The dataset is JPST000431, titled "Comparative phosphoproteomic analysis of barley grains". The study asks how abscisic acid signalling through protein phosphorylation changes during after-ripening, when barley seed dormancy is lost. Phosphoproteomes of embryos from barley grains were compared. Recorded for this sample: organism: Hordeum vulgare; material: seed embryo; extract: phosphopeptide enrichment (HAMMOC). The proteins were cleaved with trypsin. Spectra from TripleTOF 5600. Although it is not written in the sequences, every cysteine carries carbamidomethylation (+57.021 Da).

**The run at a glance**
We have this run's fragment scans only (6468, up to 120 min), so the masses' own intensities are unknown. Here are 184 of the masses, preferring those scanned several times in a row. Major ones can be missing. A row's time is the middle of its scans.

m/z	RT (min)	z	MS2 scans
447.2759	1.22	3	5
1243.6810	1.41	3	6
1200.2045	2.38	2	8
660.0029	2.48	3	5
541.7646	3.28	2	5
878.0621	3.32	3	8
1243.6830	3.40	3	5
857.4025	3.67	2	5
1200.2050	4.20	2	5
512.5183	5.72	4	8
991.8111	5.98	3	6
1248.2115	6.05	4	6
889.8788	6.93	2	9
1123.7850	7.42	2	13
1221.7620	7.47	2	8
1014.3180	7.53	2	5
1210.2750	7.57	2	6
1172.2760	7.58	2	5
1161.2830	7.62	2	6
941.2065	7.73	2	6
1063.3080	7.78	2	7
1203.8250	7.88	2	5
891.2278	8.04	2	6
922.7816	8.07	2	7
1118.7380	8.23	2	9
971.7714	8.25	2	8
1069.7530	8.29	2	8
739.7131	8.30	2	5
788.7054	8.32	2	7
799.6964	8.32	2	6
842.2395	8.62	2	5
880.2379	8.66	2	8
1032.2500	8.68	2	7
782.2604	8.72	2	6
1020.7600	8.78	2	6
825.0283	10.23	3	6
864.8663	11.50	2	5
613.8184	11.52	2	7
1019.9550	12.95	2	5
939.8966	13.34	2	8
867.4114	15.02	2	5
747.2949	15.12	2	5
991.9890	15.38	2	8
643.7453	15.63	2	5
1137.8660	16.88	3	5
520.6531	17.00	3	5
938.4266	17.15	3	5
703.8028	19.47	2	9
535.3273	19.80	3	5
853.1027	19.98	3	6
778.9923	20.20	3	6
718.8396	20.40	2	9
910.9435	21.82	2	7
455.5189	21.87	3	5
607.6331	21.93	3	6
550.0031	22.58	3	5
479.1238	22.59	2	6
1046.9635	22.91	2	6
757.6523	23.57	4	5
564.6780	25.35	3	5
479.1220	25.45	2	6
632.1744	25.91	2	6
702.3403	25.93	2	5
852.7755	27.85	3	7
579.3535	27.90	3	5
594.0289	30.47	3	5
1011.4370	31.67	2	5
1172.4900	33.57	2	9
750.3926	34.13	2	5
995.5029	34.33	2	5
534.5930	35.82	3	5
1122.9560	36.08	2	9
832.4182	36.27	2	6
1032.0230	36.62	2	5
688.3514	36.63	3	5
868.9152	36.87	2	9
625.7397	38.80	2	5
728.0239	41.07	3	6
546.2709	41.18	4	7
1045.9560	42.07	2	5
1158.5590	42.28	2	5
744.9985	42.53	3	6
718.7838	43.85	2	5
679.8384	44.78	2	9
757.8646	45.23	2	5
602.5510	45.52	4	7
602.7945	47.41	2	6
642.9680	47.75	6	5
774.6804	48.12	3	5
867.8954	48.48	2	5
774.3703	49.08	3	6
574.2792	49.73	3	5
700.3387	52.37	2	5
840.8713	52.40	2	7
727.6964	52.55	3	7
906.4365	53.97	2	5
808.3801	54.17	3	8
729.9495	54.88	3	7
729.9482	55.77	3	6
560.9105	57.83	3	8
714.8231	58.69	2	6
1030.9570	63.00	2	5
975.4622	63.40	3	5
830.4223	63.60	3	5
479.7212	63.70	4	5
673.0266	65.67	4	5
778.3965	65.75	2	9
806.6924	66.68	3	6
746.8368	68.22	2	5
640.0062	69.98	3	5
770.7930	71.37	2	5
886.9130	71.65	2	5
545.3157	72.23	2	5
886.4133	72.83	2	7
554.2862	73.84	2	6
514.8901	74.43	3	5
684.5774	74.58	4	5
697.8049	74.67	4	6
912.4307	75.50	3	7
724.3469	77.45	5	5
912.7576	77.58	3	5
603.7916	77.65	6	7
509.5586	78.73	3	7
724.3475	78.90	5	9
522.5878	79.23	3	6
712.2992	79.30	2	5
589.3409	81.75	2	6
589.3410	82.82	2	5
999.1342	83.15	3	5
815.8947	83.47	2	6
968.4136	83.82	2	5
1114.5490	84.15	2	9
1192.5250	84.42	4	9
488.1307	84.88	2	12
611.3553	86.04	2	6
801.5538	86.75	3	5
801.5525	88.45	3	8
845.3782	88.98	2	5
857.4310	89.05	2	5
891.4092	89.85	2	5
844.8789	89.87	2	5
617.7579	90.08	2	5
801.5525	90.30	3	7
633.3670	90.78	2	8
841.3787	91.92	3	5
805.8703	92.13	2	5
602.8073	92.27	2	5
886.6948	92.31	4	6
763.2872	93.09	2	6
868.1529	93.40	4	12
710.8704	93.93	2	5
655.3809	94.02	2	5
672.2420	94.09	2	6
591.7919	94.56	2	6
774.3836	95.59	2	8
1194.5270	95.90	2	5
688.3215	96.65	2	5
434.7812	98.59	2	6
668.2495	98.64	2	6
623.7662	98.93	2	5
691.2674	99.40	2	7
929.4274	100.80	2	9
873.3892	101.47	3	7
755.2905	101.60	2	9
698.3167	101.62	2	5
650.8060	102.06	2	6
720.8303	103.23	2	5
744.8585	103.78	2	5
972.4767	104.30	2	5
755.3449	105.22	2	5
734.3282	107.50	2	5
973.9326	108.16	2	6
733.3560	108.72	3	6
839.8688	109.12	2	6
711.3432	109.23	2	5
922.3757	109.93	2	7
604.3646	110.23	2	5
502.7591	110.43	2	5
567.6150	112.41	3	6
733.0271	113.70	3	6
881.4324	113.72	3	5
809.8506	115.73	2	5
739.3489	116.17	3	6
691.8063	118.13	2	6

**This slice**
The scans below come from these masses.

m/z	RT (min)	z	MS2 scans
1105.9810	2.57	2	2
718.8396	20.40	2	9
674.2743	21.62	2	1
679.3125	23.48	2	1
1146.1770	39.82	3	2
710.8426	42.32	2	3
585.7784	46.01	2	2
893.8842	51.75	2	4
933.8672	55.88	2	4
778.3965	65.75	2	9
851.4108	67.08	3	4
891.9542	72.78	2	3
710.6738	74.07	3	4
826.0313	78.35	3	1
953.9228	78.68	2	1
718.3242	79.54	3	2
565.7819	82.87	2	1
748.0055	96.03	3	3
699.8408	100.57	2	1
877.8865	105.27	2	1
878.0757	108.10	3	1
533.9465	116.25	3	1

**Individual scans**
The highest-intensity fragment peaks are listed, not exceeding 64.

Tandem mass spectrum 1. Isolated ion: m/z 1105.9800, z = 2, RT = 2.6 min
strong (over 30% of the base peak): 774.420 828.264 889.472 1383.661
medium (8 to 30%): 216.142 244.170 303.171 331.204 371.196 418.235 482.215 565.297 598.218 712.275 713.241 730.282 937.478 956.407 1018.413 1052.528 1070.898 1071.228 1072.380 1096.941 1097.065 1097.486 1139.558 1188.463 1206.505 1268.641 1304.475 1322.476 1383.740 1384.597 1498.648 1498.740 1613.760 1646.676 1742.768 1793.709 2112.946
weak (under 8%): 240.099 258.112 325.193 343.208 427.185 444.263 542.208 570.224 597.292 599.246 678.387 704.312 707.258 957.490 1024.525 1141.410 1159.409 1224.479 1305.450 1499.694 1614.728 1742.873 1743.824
Candidate sequences: {"STS[Phospho]LEDDPFSYPNLFSSKP": "tentative, 50%", "S[Phospho]TSLEDDPFSYPNLFSSKP": "doubtful, 25%", "ST[Phospho]SLEDDPFSYPNLFSSKP": "doubtful, 20%"}
Annotation, assuming the first:
889.47,y8
828.26,b7
774.42,y7-H2O
418.24,y4
1052.53,y9
1139.56,y10
1322.48,b11
371.20,b4-H3PO4
1097.49,p-NH3(2+)
565.30,y5
1498.74,y13
1613.76,y14
1304.48,b11-H2O
1793.71,b15
598.22,b5
713.24,b6
1742.77,y15
1072.38,b9
1268.64,y11-H2O
730.28,b7-H3PO4
1646.68,b14
244.17,y2
678.39,y6
1159.41,b10
258.11,b3-H3PO4
1141.41,b10-H2O

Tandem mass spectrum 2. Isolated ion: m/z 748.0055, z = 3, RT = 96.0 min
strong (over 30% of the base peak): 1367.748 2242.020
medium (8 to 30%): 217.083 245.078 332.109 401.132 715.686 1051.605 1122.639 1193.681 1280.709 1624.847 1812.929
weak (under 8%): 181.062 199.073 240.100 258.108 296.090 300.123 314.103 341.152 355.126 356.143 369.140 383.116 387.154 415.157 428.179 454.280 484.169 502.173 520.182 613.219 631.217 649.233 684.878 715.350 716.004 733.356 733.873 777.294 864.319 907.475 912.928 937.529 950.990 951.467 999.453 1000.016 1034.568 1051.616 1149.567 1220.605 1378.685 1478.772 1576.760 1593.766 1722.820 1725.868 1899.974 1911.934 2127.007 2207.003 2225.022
Candidate sequences: {"DESSTEQSSAAPTGSVRPLS[Phospho]R": "fairly confident, 90%", "DESSTEQSSAAPTGS[Phospho]VRPLSR": "doubtful, 5%"}
Annotation, assuming the first:
1367.75,y14-H3PO4
1051.61,y10-H3PO4
245.08,b2
1280.71,y13-H3PO4
1193.68,y12-H3PO4
1624.85,y16-H3PO4
1122.64,y11-H3PO4
217.08,a2
715.69,p-H3PO4(3+) 13C
332.11,b3
1812.93,y18-H3PO4
401.13,b4-H2O
733.36,y14(2+)
314.10,b3-H2O
502.17,b5-H2O
1576.76,y15-NH3
454.28,y4-H3PO4
1378.69,y13
1722.82,y16
715.35,p-H3PO4(3+)
1593.77,y15
1220.61,y11
999.45,y19(2+)
1725.87,y17-H3PO4
631.22,b6-H2O
777.29,b7
258.11,int(EQ)
2127.01,y20
1149.57,y10
649.23,b6
864.32,b8
951.47,y8
1899.97,y19-H3PO4
520.18,b5

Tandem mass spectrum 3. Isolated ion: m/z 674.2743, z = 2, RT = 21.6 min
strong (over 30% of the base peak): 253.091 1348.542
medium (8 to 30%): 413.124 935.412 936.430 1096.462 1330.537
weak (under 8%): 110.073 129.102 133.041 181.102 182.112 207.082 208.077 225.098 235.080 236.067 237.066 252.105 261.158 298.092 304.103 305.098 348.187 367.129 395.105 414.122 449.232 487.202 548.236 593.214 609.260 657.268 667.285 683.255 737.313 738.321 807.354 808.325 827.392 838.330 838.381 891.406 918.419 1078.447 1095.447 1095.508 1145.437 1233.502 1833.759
Candidate sequences: {"DHCPTAGCTSGGK": "confident, 99%"}
Annotation:
253.09,b2
413.12,b3
935.41,y10
225.10,a2
449.23,y5
348.19,y4
235.08,b2-H2O
261.16,y3
1095.45,y11
609.26,y6
737.31,y8
1078.45,y11-NH3
110.07,imm. H
395.11,b3-H2O
838.38,y9
129.10,y1-H2O
548.24,y11(2+)
593.21,b5-H2O
133.04,imm. C(cam)

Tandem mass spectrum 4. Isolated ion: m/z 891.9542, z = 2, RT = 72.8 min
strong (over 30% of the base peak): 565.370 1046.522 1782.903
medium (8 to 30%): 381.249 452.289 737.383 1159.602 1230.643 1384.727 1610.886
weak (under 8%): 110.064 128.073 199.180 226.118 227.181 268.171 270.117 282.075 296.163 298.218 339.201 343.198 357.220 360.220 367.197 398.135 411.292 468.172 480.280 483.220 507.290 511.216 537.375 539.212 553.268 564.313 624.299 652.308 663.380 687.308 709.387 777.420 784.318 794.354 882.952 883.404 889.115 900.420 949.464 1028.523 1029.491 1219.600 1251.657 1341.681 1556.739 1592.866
Candidate sequences: no confident match

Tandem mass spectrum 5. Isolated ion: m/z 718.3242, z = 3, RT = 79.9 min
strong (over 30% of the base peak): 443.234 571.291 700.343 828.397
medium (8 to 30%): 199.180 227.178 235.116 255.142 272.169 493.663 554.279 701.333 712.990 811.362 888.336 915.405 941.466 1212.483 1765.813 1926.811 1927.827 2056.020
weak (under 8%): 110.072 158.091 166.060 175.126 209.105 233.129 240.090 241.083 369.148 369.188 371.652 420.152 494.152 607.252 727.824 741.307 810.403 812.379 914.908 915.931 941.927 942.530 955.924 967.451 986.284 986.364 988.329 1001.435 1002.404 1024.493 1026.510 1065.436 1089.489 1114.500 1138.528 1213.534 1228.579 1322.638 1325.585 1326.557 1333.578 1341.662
Candidate sequences: {"ILPHAHS[Phospho]DNM[Oxidation]IQEQGNPR": "fairly confident, 90%"}
Annotation:
828.40,y7
700.34,y6
571.29,y5
443.23,y4
272.17,y2
199.18,a2
811.36,y7-NH3
235.12,int(PH)
1212.48,b10
941.47,y8
1927.83,y16 13C
227.18,b2
255.14,y2-NH3
554.28,y5-NH3
1926.81,y16
914.91,y16-H3PO4(2+)
110.07,imm. H
369.19,y3-NH3
1114.50,b10-H3PO4
158.09,y1-NH3
1325.59,b11
1065.44,b9

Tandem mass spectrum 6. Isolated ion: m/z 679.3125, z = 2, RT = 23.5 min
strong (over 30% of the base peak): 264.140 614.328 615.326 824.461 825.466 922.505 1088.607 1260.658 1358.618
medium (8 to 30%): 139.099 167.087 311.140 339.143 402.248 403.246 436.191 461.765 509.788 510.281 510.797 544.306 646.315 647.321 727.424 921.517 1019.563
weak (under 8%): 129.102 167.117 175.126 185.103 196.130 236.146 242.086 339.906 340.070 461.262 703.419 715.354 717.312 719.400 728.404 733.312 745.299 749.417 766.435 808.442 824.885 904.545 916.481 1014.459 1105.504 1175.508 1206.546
Candidate sequences: {"GDS[Phospho]PPPLPDNLR": "confident, 99%"}
Annotation:
824.46,y7
614.33,y5
921.52,y8
402.25,y3
646.32,b7-H3PO4
509.79,y9(2+)
544.31,y10-H3PO4(2+)
461.26,y8(2+)

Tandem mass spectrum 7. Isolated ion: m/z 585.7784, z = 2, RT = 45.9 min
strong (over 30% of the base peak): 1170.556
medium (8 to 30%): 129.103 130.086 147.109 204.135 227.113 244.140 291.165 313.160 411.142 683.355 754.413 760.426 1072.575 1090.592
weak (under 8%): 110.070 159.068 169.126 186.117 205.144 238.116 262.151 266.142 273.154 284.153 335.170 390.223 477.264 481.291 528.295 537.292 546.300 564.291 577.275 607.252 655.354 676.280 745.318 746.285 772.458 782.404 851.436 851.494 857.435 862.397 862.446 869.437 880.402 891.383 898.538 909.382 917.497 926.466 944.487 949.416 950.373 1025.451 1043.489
Candidate sequences: {"SRS[Phospho]PVSSVSGK": "confident, 99%"}
Annotation:
1170.56,p
291.17,y3
313.16,b3-H3PO4
760.43,y8
411.14,b3
129.10,y1-H2O
244.14,b2
130.09,y1-NH3
204.14,y2
227.11,b2-NH3
683.36,b7-H3PO4
477.26,y5
564.29,y6
869.44,b9-H3PO4
607.25,b5
926.47,b10-H3PO4
676.28,b6-H2O
273.15,y3-H2O
782.40,b8-H3PO4
880.40,b8
862.40,b8-H2O
577.28,p-NH3(2+)
949.42,b9-H2O

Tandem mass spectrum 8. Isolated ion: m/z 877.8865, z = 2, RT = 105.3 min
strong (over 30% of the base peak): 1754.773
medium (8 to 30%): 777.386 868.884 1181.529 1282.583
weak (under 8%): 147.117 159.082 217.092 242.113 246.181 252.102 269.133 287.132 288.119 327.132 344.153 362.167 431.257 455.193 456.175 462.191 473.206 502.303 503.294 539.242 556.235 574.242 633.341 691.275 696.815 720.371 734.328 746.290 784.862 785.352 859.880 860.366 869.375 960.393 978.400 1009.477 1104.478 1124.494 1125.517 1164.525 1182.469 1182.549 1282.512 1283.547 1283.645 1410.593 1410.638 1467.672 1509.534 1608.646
Candidate sequences: {"DATGQTGDMTGSMAGQVK": "confident, 99%"}
Annotation:
1754.77,p
1282.58,y13
1181.53,y12
777.39,y8
868.88,p-H2O(2+)
431.26,y4
473.21,b5
1124.49,y11
502.30,y5
1009.48,y10
978.40,b10
574.24,b6
784.86,y16(2+)
869.38,p-NH3(2+)
633.34,y6
288.12,b3
246.18,y2
746.29,b8
1467.67,y15
734.33,y15(2+)
327.13,b4-H2O
456.18,b5-NH3
556.24,b6-H2O
696.82,y14-H2O(2+)
720.37,y7
455.19,b5-H2O
1410.64,y14
1164.53,y12-NH3
1608.65,b17

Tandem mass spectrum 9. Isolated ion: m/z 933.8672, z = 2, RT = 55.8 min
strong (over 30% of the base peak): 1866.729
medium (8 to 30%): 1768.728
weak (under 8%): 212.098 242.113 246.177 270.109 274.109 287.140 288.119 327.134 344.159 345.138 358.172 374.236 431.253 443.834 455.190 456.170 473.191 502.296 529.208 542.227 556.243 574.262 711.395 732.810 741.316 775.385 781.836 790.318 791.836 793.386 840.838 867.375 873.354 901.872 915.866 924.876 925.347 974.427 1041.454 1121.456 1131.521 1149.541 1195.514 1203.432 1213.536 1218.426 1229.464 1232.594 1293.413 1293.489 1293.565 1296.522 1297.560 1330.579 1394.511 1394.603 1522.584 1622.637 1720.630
Compared with scan 8, this peptide measures about 111.96 Da heavier. The peaks in common include scan 8's b3, y2, y4 and y5. Moved by the same mass, divided by the ion's charge: scan 8's b17 to 1720.63, y10 to 1121.46, y12 to 1293.49, y14 to 1522.58, y15(2+) to 790.32.
Candidate sequences: {"DATGQTGDM[Oxidation]TGS[Phospho]M[Oxidation]AGQVK": "leaning, 80%", "DATGQTGDM[Oxidation]T[Phospho]GSM[Oxidation]AGQVK": "doubtful, 15%", "DATGQT[Phospho]GDM[Oxidation]TGSM[Oxidation]AGQVK": "doubtful, 5%"}
Annotation, assuming the first:
924.88,p-H2O(2+)
925.35,p-NH3(2+)
775.39,y8-H3PO4
431.25,y4
246.18,y2
1394.51,y13
790.32,y15(2+)
455.19,b5-H2O
473.19,b5
502.30,y5
556.24,b6-H2O
840.84,y16(2+)
288.12,b3
1293.49,y12
1195.51,y12-H3PO4
374.24,y3
873.35,y8
741.32,y15-H3PO4(2+)
1522.58,y14
327.13,b4-H2O
791.84,y16-H3PO4(2+)
1720.63,b17
345.14,b4
270.11,b3-H2O
456.17,b5-NH3
1121.46,y10
358.17,int(ATGQ)
1622.64,b17-H3PO4

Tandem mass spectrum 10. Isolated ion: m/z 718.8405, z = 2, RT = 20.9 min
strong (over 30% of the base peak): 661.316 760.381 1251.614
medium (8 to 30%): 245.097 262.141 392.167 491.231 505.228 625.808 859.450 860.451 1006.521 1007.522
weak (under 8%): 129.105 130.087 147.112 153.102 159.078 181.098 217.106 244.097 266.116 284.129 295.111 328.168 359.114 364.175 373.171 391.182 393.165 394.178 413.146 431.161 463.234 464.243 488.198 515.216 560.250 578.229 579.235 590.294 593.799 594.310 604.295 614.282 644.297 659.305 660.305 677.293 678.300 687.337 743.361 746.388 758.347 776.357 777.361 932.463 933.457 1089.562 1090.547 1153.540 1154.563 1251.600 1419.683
Candidate sequences: {"DAPM[Oxidation]FVVGVNEDK": "confident, 99%"}
Annotation:
661.32,y6
760.38,y7
625.81,y11(2+)
245.10,int(PM[Oxidation])
505.23,y4
1006.52,y9
392.17,int(PM[Oxidation]F)
491.23,int(PM[Oxidation]FV)
859.45,y8
262.14,y2
373.17,y3-H2O
677.29,b6
776.36,b7
488.20,y4-NH3
431.16,b4
391.18,y3
932.46,b9
578.23,b5
394.18,int(M[Oxidation]FV)
604.30,y5
284.13,b3
159.08,a2
413.15,b4-H2O
644.30,y6-NH3
743.36,y7-NH3
1153.54,y10
130.09,y1-NH3
758.35,b7-H2O
266.12,b3-H2O
1089.56,y10-CH4SO
295.11,int(M[Oxidation]F)
147.11,y1

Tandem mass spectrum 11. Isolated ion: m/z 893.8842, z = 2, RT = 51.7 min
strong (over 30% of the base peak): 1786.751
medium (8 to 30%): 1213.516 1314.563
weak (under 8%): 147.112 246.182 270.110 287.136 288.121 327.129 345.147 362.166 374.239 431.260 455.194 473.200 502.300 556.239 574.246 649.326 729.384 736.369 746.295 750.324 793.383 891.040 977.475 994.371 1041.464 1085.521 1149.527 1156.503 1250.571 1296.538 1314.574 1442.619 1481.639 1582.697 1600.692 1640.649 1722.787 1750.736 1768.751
Relative to scan 8, this peptide measures about 32.00 Da heavier. Shared peaks include scan 8's b3, b5, b6, b8, y2, y4 and y5. Moved by the same mass: scan 8's b17 to 1640.65, y10 to 1041.46, y11 to 1156.50, y12 to 1213.52, y13 to 1314.56.
Candidate sequences: {"DATGQTGDM[Oxidation]TGSM[Oxidation]AGQVK": "confident, 99%"}
Annotation:
1786.75,p
1314.56,y13
1213.52,y12
793.38,y8
431.26,y4
502.30,y5
1600.69,y16
473.20,b5
1041.46,y10
1250.57,y13-CH4SO
574.25,b6
556.24,b6-H2O
1156.50,y11
246.18,y2
287.14,int(TGQ)
750.32,y15(2+)
288.12,b3
1582.70,y16-H2O
1481.64,y15-H2O
327.13,b4-H2O
736.37,y7
977.48,y10-CH4SO
455.19,b5-H2O
1640.65,b17
729.38,y8-CH4SO
746.30,b8
649.33,y6
147.11,y1
1296.54,y13-H2O
270.11,b3-H2O
994.37,b10
345.15,b4
374.24,y3
1442.62,y14

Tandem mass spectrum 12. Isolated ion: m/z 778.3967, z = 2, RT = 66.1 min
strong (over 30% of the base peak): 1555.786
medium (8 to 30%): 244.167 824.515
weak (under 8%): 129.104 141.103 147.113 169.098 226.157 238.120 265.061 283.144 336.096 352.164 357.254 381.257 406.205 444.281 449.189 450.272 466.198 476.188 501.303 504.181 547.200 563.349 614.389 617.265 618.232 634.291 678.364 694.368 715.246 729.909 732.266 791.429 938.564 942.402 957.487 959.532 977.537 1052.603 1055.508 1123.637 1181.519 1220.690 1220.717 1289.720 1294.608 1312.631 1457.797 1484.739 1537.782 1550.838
Candidate sequences: {"EGFMTSKMTVSLPK": "fairly confident, 85%", "something unlisted": "doubtful, 15%"}
Annotation:
1555.79,p
244.17,y2
1294.61,b12-H2O
226.16,y2-H2O
1312.63,b12
357.25,y3
147.11,y1
444.28,y4
129.10,y1-H2O

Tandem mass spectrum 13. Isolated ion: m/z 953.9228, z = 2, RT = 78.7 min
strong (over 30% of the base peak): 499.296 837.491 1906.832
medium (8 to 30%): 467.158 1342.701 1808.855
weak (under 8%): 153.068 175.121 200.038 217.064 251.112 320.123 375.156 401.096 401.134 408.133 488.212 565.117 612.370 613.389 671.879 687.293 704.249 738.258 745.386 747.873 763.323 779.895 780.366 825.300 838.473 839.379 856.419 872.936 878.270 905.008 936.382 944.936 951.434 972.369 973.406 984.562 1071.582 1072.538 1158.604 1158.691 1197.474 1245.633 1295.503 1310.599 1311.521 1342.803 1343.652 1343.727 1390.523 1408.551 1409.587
Candidate sequences: {"SYS[Phospho]M[Oxidation]PSSSFPQLPNIR": "tentative, 50%", "S[Phospho]YSM[Oxidation]PSSSFPQLPNIR": "tentative, 50%"}
Annotation, assuming the first:
1906.83,p
499.30,y4
837.49,y7
1342.70,y12
467.16,b4-H3PO4
1071.58,y9
984.56,y8
972.37,b9-H3PO4
320.12,b3-H3PO4
1158.60,y10
825.30,b8-H3PO4
1408.55,b12
175.12,y1
779.90,y14-H3PO4(2+)
1390.52,b12-H2O
944.94,p-H2O(2+)
745.39,y13(2+)
1197.47,b11-H3PO4

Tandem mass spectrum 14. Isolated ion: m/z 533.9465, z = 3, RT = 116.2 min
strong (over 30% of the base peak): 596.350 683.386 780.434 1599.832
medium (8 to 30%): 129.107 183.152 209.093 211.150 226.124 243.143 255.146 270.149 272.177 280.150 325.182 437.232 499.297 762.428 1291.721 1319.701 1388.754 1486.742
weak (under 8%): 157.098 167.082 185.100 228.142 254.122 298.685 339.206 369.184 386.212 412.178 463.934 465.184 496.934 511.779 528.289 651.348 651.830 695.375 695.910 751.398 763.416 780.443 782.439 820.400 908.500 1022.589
Candidate sequences: {"IPSS[Phospho]INKPSPINPR": "fairly confident, 85%", "IPS[Phospho]SINKPSPINPR": "doubtful, 15%"}
Annotation, assuming the first:
780.43,y7
1599.83,p
596.35,y5
683.39,y6
1486.74,y13
272.18,y2
243.14,int(NK)
255.15,y2-NH3
183.15,a2
1291.72,y12-H3PO4
1388.75,y13-H3PO4
762.43,y7-H2O
499.30,y4
386.21,y3
185.10,y3-NH3(2+)
1022.59,y9
369.18,y3-NH3
298.69,y5(2+)
820.40,b7
651.83,y11(2+)
763.42,y7-NH3

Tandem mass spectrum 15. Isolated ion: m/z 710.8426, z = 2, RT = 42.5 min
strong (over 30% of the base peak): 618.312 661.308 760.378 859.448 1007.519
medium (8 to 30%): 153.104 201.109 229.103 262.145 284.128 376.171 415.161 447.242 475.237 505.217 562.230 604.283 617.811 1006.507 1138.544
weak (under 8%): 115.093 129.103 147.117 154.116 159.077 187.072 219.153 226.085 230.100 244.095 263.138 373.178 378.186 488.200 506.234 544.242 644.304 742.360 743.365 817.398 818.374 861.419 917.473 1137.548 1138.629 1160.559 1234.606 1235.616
Against scan 10, the neutral mass is about 16.00 Da lighter. Shared peaks include that scan's b3, y2, y4, y5, y8 and y9. Shifted by that mass: scan 10's b4 to 415.16, b5 to 562.23, b6 to 661.31, b7 to 760.38, y10 to 1137.55.
Candidate sequences: {"DAPMFVVGVNEDK": "confident, 99%"}
Annotation:
661.31,b6
760.38,b7
859.45,y8
1006.51,y9
505.22,y4
562.23,b5
284.13,b3
617.81,y11(2+)
604.28,y5
475.24,int(PMFV)
415.16,b4
262.15,y2
373.18,y3-H2O
488.20,y4-NH3
743.37,y7-NH3
1137.55,y10
159.08,a2
378.19,int(MFV)
742.36,b7-H2O
1234.61,y11
129.10,y1-H2O
187.07,b2
817.40,b8

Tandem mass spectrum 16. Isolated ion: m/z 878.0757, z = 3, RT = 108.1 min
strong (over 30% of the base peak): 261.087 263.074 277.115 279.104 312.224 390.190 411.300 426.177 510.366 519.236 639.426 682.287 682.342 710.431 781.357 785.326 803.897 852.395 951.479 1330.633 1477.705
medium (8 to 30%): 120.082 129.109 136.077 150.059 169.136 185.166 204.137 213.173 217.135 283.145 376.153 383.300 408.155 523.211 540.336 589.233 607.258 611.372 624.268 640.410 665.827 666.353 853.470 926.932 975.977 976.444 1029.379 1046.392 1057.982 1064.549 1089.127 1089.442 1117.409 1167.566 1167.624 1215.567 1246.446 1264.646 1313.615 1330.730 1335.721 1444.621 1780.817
Candidate sequences: {"DM[Oxidation]LFTTSQDNQAEALVAVYEGEGK": "fairly confident, 90%"}
Annotation:
852.40,y8
951.48,y9
781.36,y7
263.07,b2
519.24,y5
1780.82,b16
1064.55,y10
624.27,b5
376.15,b3
136.08,imm. Y
204.14,y2
1264.65,y12
120.08,imm. F

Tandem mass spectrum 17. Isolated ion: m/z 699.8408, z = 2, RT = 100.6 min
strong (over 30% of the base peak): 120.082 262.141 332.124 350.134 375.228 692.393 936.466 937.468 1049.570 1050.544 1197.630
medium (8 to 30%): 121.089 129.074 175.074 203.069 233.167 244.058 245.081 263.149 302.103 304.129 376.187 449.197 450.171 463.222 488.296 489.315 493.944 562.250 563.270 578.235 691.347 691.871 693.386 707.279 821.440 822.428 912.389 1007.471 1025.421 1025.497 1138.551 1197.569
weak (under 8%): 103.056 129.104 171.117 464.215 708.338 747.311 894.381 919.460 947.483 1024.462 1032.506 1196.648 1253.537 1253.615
Candidate sequences: {"DSFLDEGFILDK": "fairly confident, 95%"}
Annotation:
332.12,b3-H2O
936.47,y8
120.08,imm. F
692.39,y6
262.14,y2
350.13,b3
375.23,y3
1049.57,y9
463.22,b4
821.44,y7
376.19,int(FLD)
175.07,a2
578.24,b5
707.28,b6
203.07,b2
1032.51,y9-NH3
1024.46,b9

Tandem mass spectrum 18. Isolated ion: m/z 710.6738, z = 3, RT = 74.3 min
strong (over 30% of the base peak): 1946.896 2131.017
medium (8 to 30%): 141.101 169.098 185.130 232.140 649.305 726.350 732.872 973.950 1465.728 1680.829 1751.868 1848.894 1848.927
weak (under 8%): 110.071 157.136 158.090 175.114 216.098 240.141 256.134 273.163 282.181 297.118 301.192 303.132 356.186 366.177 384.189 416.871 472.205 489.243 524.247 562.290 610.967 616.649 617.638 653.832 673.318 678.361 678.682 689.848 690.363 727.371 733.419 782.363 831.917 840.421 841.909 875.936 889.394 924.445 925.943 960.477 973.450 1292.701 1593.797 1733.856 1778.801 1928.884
Candidate sequences: {"IAPASQSASSLHRPAS[Phospho]QEGR": "leaning, 80%", "something unlisted": "doubtful, 20%"}
Annotation:
649.31,y18(3+)
726.35,y7-H3PO4
232.14,y2
185.13,b2
732.87,y14-H3PO4(2+)
157.14,a2
840.42,y16-H3PO4(2+)
875.94,y17-H3PO4(2+)
489.24,y4
653.83,y12-H3PO4(2+)
1928.88,y18-NH3
282.18,b3
973.45,y18(2+)
924.45,y18-H3PO4(2+)
889.39,y16(2+)
110.07,imm. H
158.09,y1-NH3

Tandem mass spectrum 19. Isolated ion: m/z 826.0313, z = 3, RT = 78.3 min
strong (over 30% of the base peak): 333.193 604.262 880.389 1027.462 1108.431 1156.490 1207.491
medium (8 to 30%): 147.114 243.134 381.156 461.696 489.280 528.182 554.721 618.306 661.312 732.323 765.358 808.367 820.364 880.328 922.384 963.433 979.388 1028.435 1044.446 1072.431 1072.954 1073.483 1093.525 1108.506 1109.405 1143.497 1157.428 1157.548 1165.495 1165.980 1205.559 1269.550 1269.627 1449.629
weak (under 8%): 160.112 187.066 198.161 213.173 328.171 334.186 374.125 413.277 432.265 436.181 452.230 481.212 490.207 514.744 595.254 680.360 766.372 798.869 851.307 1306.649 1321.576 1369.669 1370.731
Candidate sequences: {"DGAHM[Oxidation]PPEAGEVLEFDM[Oxidation]EGVWK": "confident, 99%"}
Annotation:
1027.46,y8
1156.49,y9
1108.43,b11
880.39,y7
333.19,y2
1207.49,b12
604.26,b12(2+)
1449.63,b14
489.28,y4
528.18,b5
765.36,y6
554.72,b11(2+)
979.39,b10
147.11,y1
1108.51,y19-NH3(2+)
1143.50,y20-H2O(2+)
1044.45,b11-CH4SO
1072.43,b20(2+)
461.70,b9(2+)
922.38,b9
243.13,int(LE)
820.36,p-NH3(3+)
1165.50,b21(2+)
381.16,b4
798.87,b15(2+)
432.27,y3
490.21,b10(2+)
595.25,b12-H2O(2+)

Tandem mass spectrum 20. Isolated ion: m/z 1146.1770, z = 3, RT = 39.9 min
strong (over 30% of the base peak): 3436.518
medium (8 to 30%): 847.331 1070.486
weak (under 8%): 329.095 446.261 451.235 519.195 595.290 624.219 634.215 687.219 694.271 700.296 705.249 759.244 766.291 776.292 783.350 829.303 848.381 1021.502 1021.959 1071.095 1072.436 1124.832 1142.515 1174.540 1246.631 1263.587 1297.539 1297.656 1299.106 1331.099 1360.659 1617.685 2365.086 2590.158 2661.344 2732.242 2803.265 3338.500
Candidate sequences: {"AM[Oxidation]DGQDAAAPQPGAPPPHPSS[Phospho]PLTQQAM[Oxidation]ELEGK": "leaning, 70%", "AM[Oxidation]DGQDAAAPQPGAPPPHPS[Phospho]SPLTQQAM[Oxidation]ELEGK": "doubtful, 15%", "something unlisted": "doubtful, 15%"}
Annotation, assuming the first:
3436.52,p
1070.49,y19(2+)
847.33,b9
2590.16,y24
776.29,b8
1297.54,b14
1072.44,b11
829.30,b9-H2O
2365.09,y22
634.22,b6
1246.63,y24-H3PO4(2+)
1021.50,y19-H3PO4(2+)
705.25,b7
519.20,b5
1360.66,y12
2732.24,y26
1021.96,y18(2+)
1331.10,y25(2+)
446.26,y4
1174.54,y22-NH3(2+)
2803.27,y27

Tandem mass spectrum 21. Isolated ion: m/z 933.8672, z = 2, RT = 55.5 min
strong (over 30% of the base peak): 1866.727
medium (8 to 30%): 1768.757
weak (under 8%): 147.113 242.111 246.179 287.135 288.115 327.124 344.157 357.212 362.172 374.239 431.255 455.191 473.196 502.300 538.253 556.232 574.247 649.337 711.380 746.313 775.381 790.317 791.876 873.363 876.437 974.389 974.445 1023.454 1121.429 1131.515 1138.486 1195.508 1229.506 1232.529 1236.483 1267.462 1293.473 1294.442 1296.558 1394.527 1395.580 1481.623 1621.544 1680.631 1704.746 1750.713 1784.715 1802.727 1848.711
Relative to scan 11, this peptide measures about 79.97 Da heavier. The peaks in common include that scan's b5, b6, y1, y2, y3, y4, y5 and y6. Moved by the same mass: that scan's y8 to 873.36, y10 to 1121.43, y11 to 1236.48, y12 to 1293.47, y13 to 1394.53.
Candidate sequences: {"DATGQTGDM[Oxidation]TGS[Phospho]M[Oxidation]AGQVK": "fairly confident, 95%"}
Annotation:
1866.73,p
1293.47,y12
775.38,y8-H3PO4
1296.56,y13-H3PO4
1394.53,y13
431.26,y4
574.25,b6
790.32,y15(2+)
1195.51,y12-H3PO4
873.36,y8
246.18,y2
502.30,y5
473.20,b5
287.14,int(TGQ)
1121.43,y10
876.44,y9-H3PO4
1481.62,y15-H3PO4
974.39,y9
288.12,b3
1680.63,y16
455.19,b5-H2O
1023.45,y10-H3PO4
1236.48,y11
147.11,y1
556.23,b6-H2O
374.24,y3
327.12,b4-H2O
344.16,int(GQTG)
649.34,y6
1621.54,b16
357.21,y3-NH3
1138.49,y11-H3PO4
1267.46,b13-H3PO4

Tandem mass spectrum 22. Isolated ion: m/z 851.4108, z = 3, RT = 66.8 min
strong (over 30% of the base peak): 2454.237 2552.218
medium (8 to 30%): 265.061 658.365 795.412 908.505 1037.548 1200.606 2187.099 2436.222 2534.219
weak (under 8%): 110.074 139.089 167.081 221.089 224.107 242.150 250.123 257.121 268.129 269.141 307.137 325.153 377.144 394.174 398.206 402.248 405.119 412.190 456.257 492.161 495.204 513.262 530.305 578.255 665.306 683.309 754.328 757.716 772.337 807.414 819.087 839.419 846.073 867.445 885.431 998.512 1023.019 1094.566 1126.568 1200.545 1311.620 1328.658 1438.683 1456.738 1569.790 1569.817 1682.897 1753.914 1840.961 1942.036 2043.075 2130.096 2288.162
Candidate sequences: {"S[Phospho]PTGSTTSALLQQYELHQQQVR": "confident, 99%"}
Annotation:
2552.22,p
795.41,y6
2187.10,y19
658.37,y5
1037.55,y8
908.51,y7
1200.61,y9
265.06,b2
268.13,b3-H3PO4
530.31,y4
885.43,b10-H3PO4
2130.10,y18
1942.04,y16
1840.96,y15
412.19,b5-H3PO4
1569.82,y12
1456.74,y11
325.15,b4-H3PO4
1328.66,y10
998.51,b11-H3PO4
2043.08,y17
402.25,y3
772.34,b9-H3PO4
1753.91,y14
1126.57,b12-H3PO4
1682.90,y13
405.12,b4-H2O
2288.16,y20
1311.62,y10-NH3
110.07,imm. H
167.08,b2-H3PO4

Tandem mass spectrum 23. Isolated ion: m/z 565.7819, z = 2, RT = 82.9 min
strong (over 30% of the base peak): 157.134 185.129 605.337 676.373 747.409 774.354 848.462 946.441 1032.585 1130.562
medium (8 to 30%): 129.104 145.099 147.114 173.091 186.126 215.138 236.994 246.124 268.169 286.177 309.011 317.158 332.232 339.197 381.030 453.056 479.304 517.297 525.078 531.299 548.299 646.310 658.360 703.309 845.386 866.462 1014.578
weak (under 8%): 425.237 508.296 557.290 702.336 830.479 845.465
Candidate sequences: {"ALTAAGS[Phospho]FGKK": "confident, 99%"}
Annotation:
848.46,y9-H3PO4
676.37,y7-H3PO4
1130.56,p
605.34,y6-H3PO4
747.41,y8-H3PO4
157.13,a2
185.13,b2
774.35,y7
946.44,y9
129.10,y1-H2O
286.18,b3
268.17,b3-H2O
339.20,b4-H2O
479.30,y4
332.23,y3
145.10,int(TA-CO)
845.39,y8
186.13,int(GK)
173.09,int(TA)
703.31,y6
147.11,y1
215.14,int(LT)

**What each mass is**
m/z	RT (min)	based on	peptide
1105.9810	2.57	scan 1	STS[Phospho]LEDDPFSYPNLFSSKP (site uncertain)
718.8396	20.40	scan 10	DAPM[Oxidation]FVVGVNEDK
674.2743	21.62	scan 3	DHCPTAGCTSGGK
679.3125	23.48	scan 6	GDS[Phospho]PPPLPDNLR
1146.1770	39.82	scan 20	AM[Oxidation]DGQDAAAPQPGAPPPHPSS[Phospho]PLTQQAM[Oxidation]ELEGK (site uncertain)
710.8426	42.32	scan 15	DAPMFVVGVNEDK
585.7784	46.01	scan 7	SRS[Phospho]PVSSVSGK
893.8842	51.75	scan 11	DATGQTGDM[Oxidation]TGSM[Oxidation]AGQVK
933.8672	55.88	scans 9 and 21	DATGQTGDM[Oxidation]TGS[Phospho]M[Oxidation]AGQVK
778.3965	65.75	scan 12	EGFMTSKMTVSLPK
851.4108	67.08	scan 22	S[Phospho]PTGSTTSALLQQYELHQQQVR
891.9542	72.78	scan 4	no label
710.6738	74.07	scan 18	IAPASQSASSLHRPAS[Phospho]QEGR (uncertain)
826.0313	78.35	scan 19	DGAHM[Oxidation]PPEAGEVLEFDM[Oxidation]EGVWK
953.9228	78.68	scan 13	SYS[Phospho]M[Oxidation]PSSSFPQLPNIR (site uncertain)
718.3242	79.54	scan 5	ILPHAHS[Phospho]DNM[Oxidation]IQEQGNPR
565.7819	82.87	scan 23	ALTAAGS[Phospho]FGKK
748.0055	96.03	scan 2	DESSTEQSSAAPTGSVRPLS[Phospho]R (site uncertain)
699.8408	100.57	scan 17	DSFLDEGFILDK
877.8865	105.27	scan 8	DATGQTGDMTGSMAGQVK
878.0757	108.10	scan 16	DM[Oxidation]LFTTSQDNQAEALVAVYEGEGK
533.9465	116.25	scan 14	IPSS[Phospho]INKPSPINPR (site uncertain)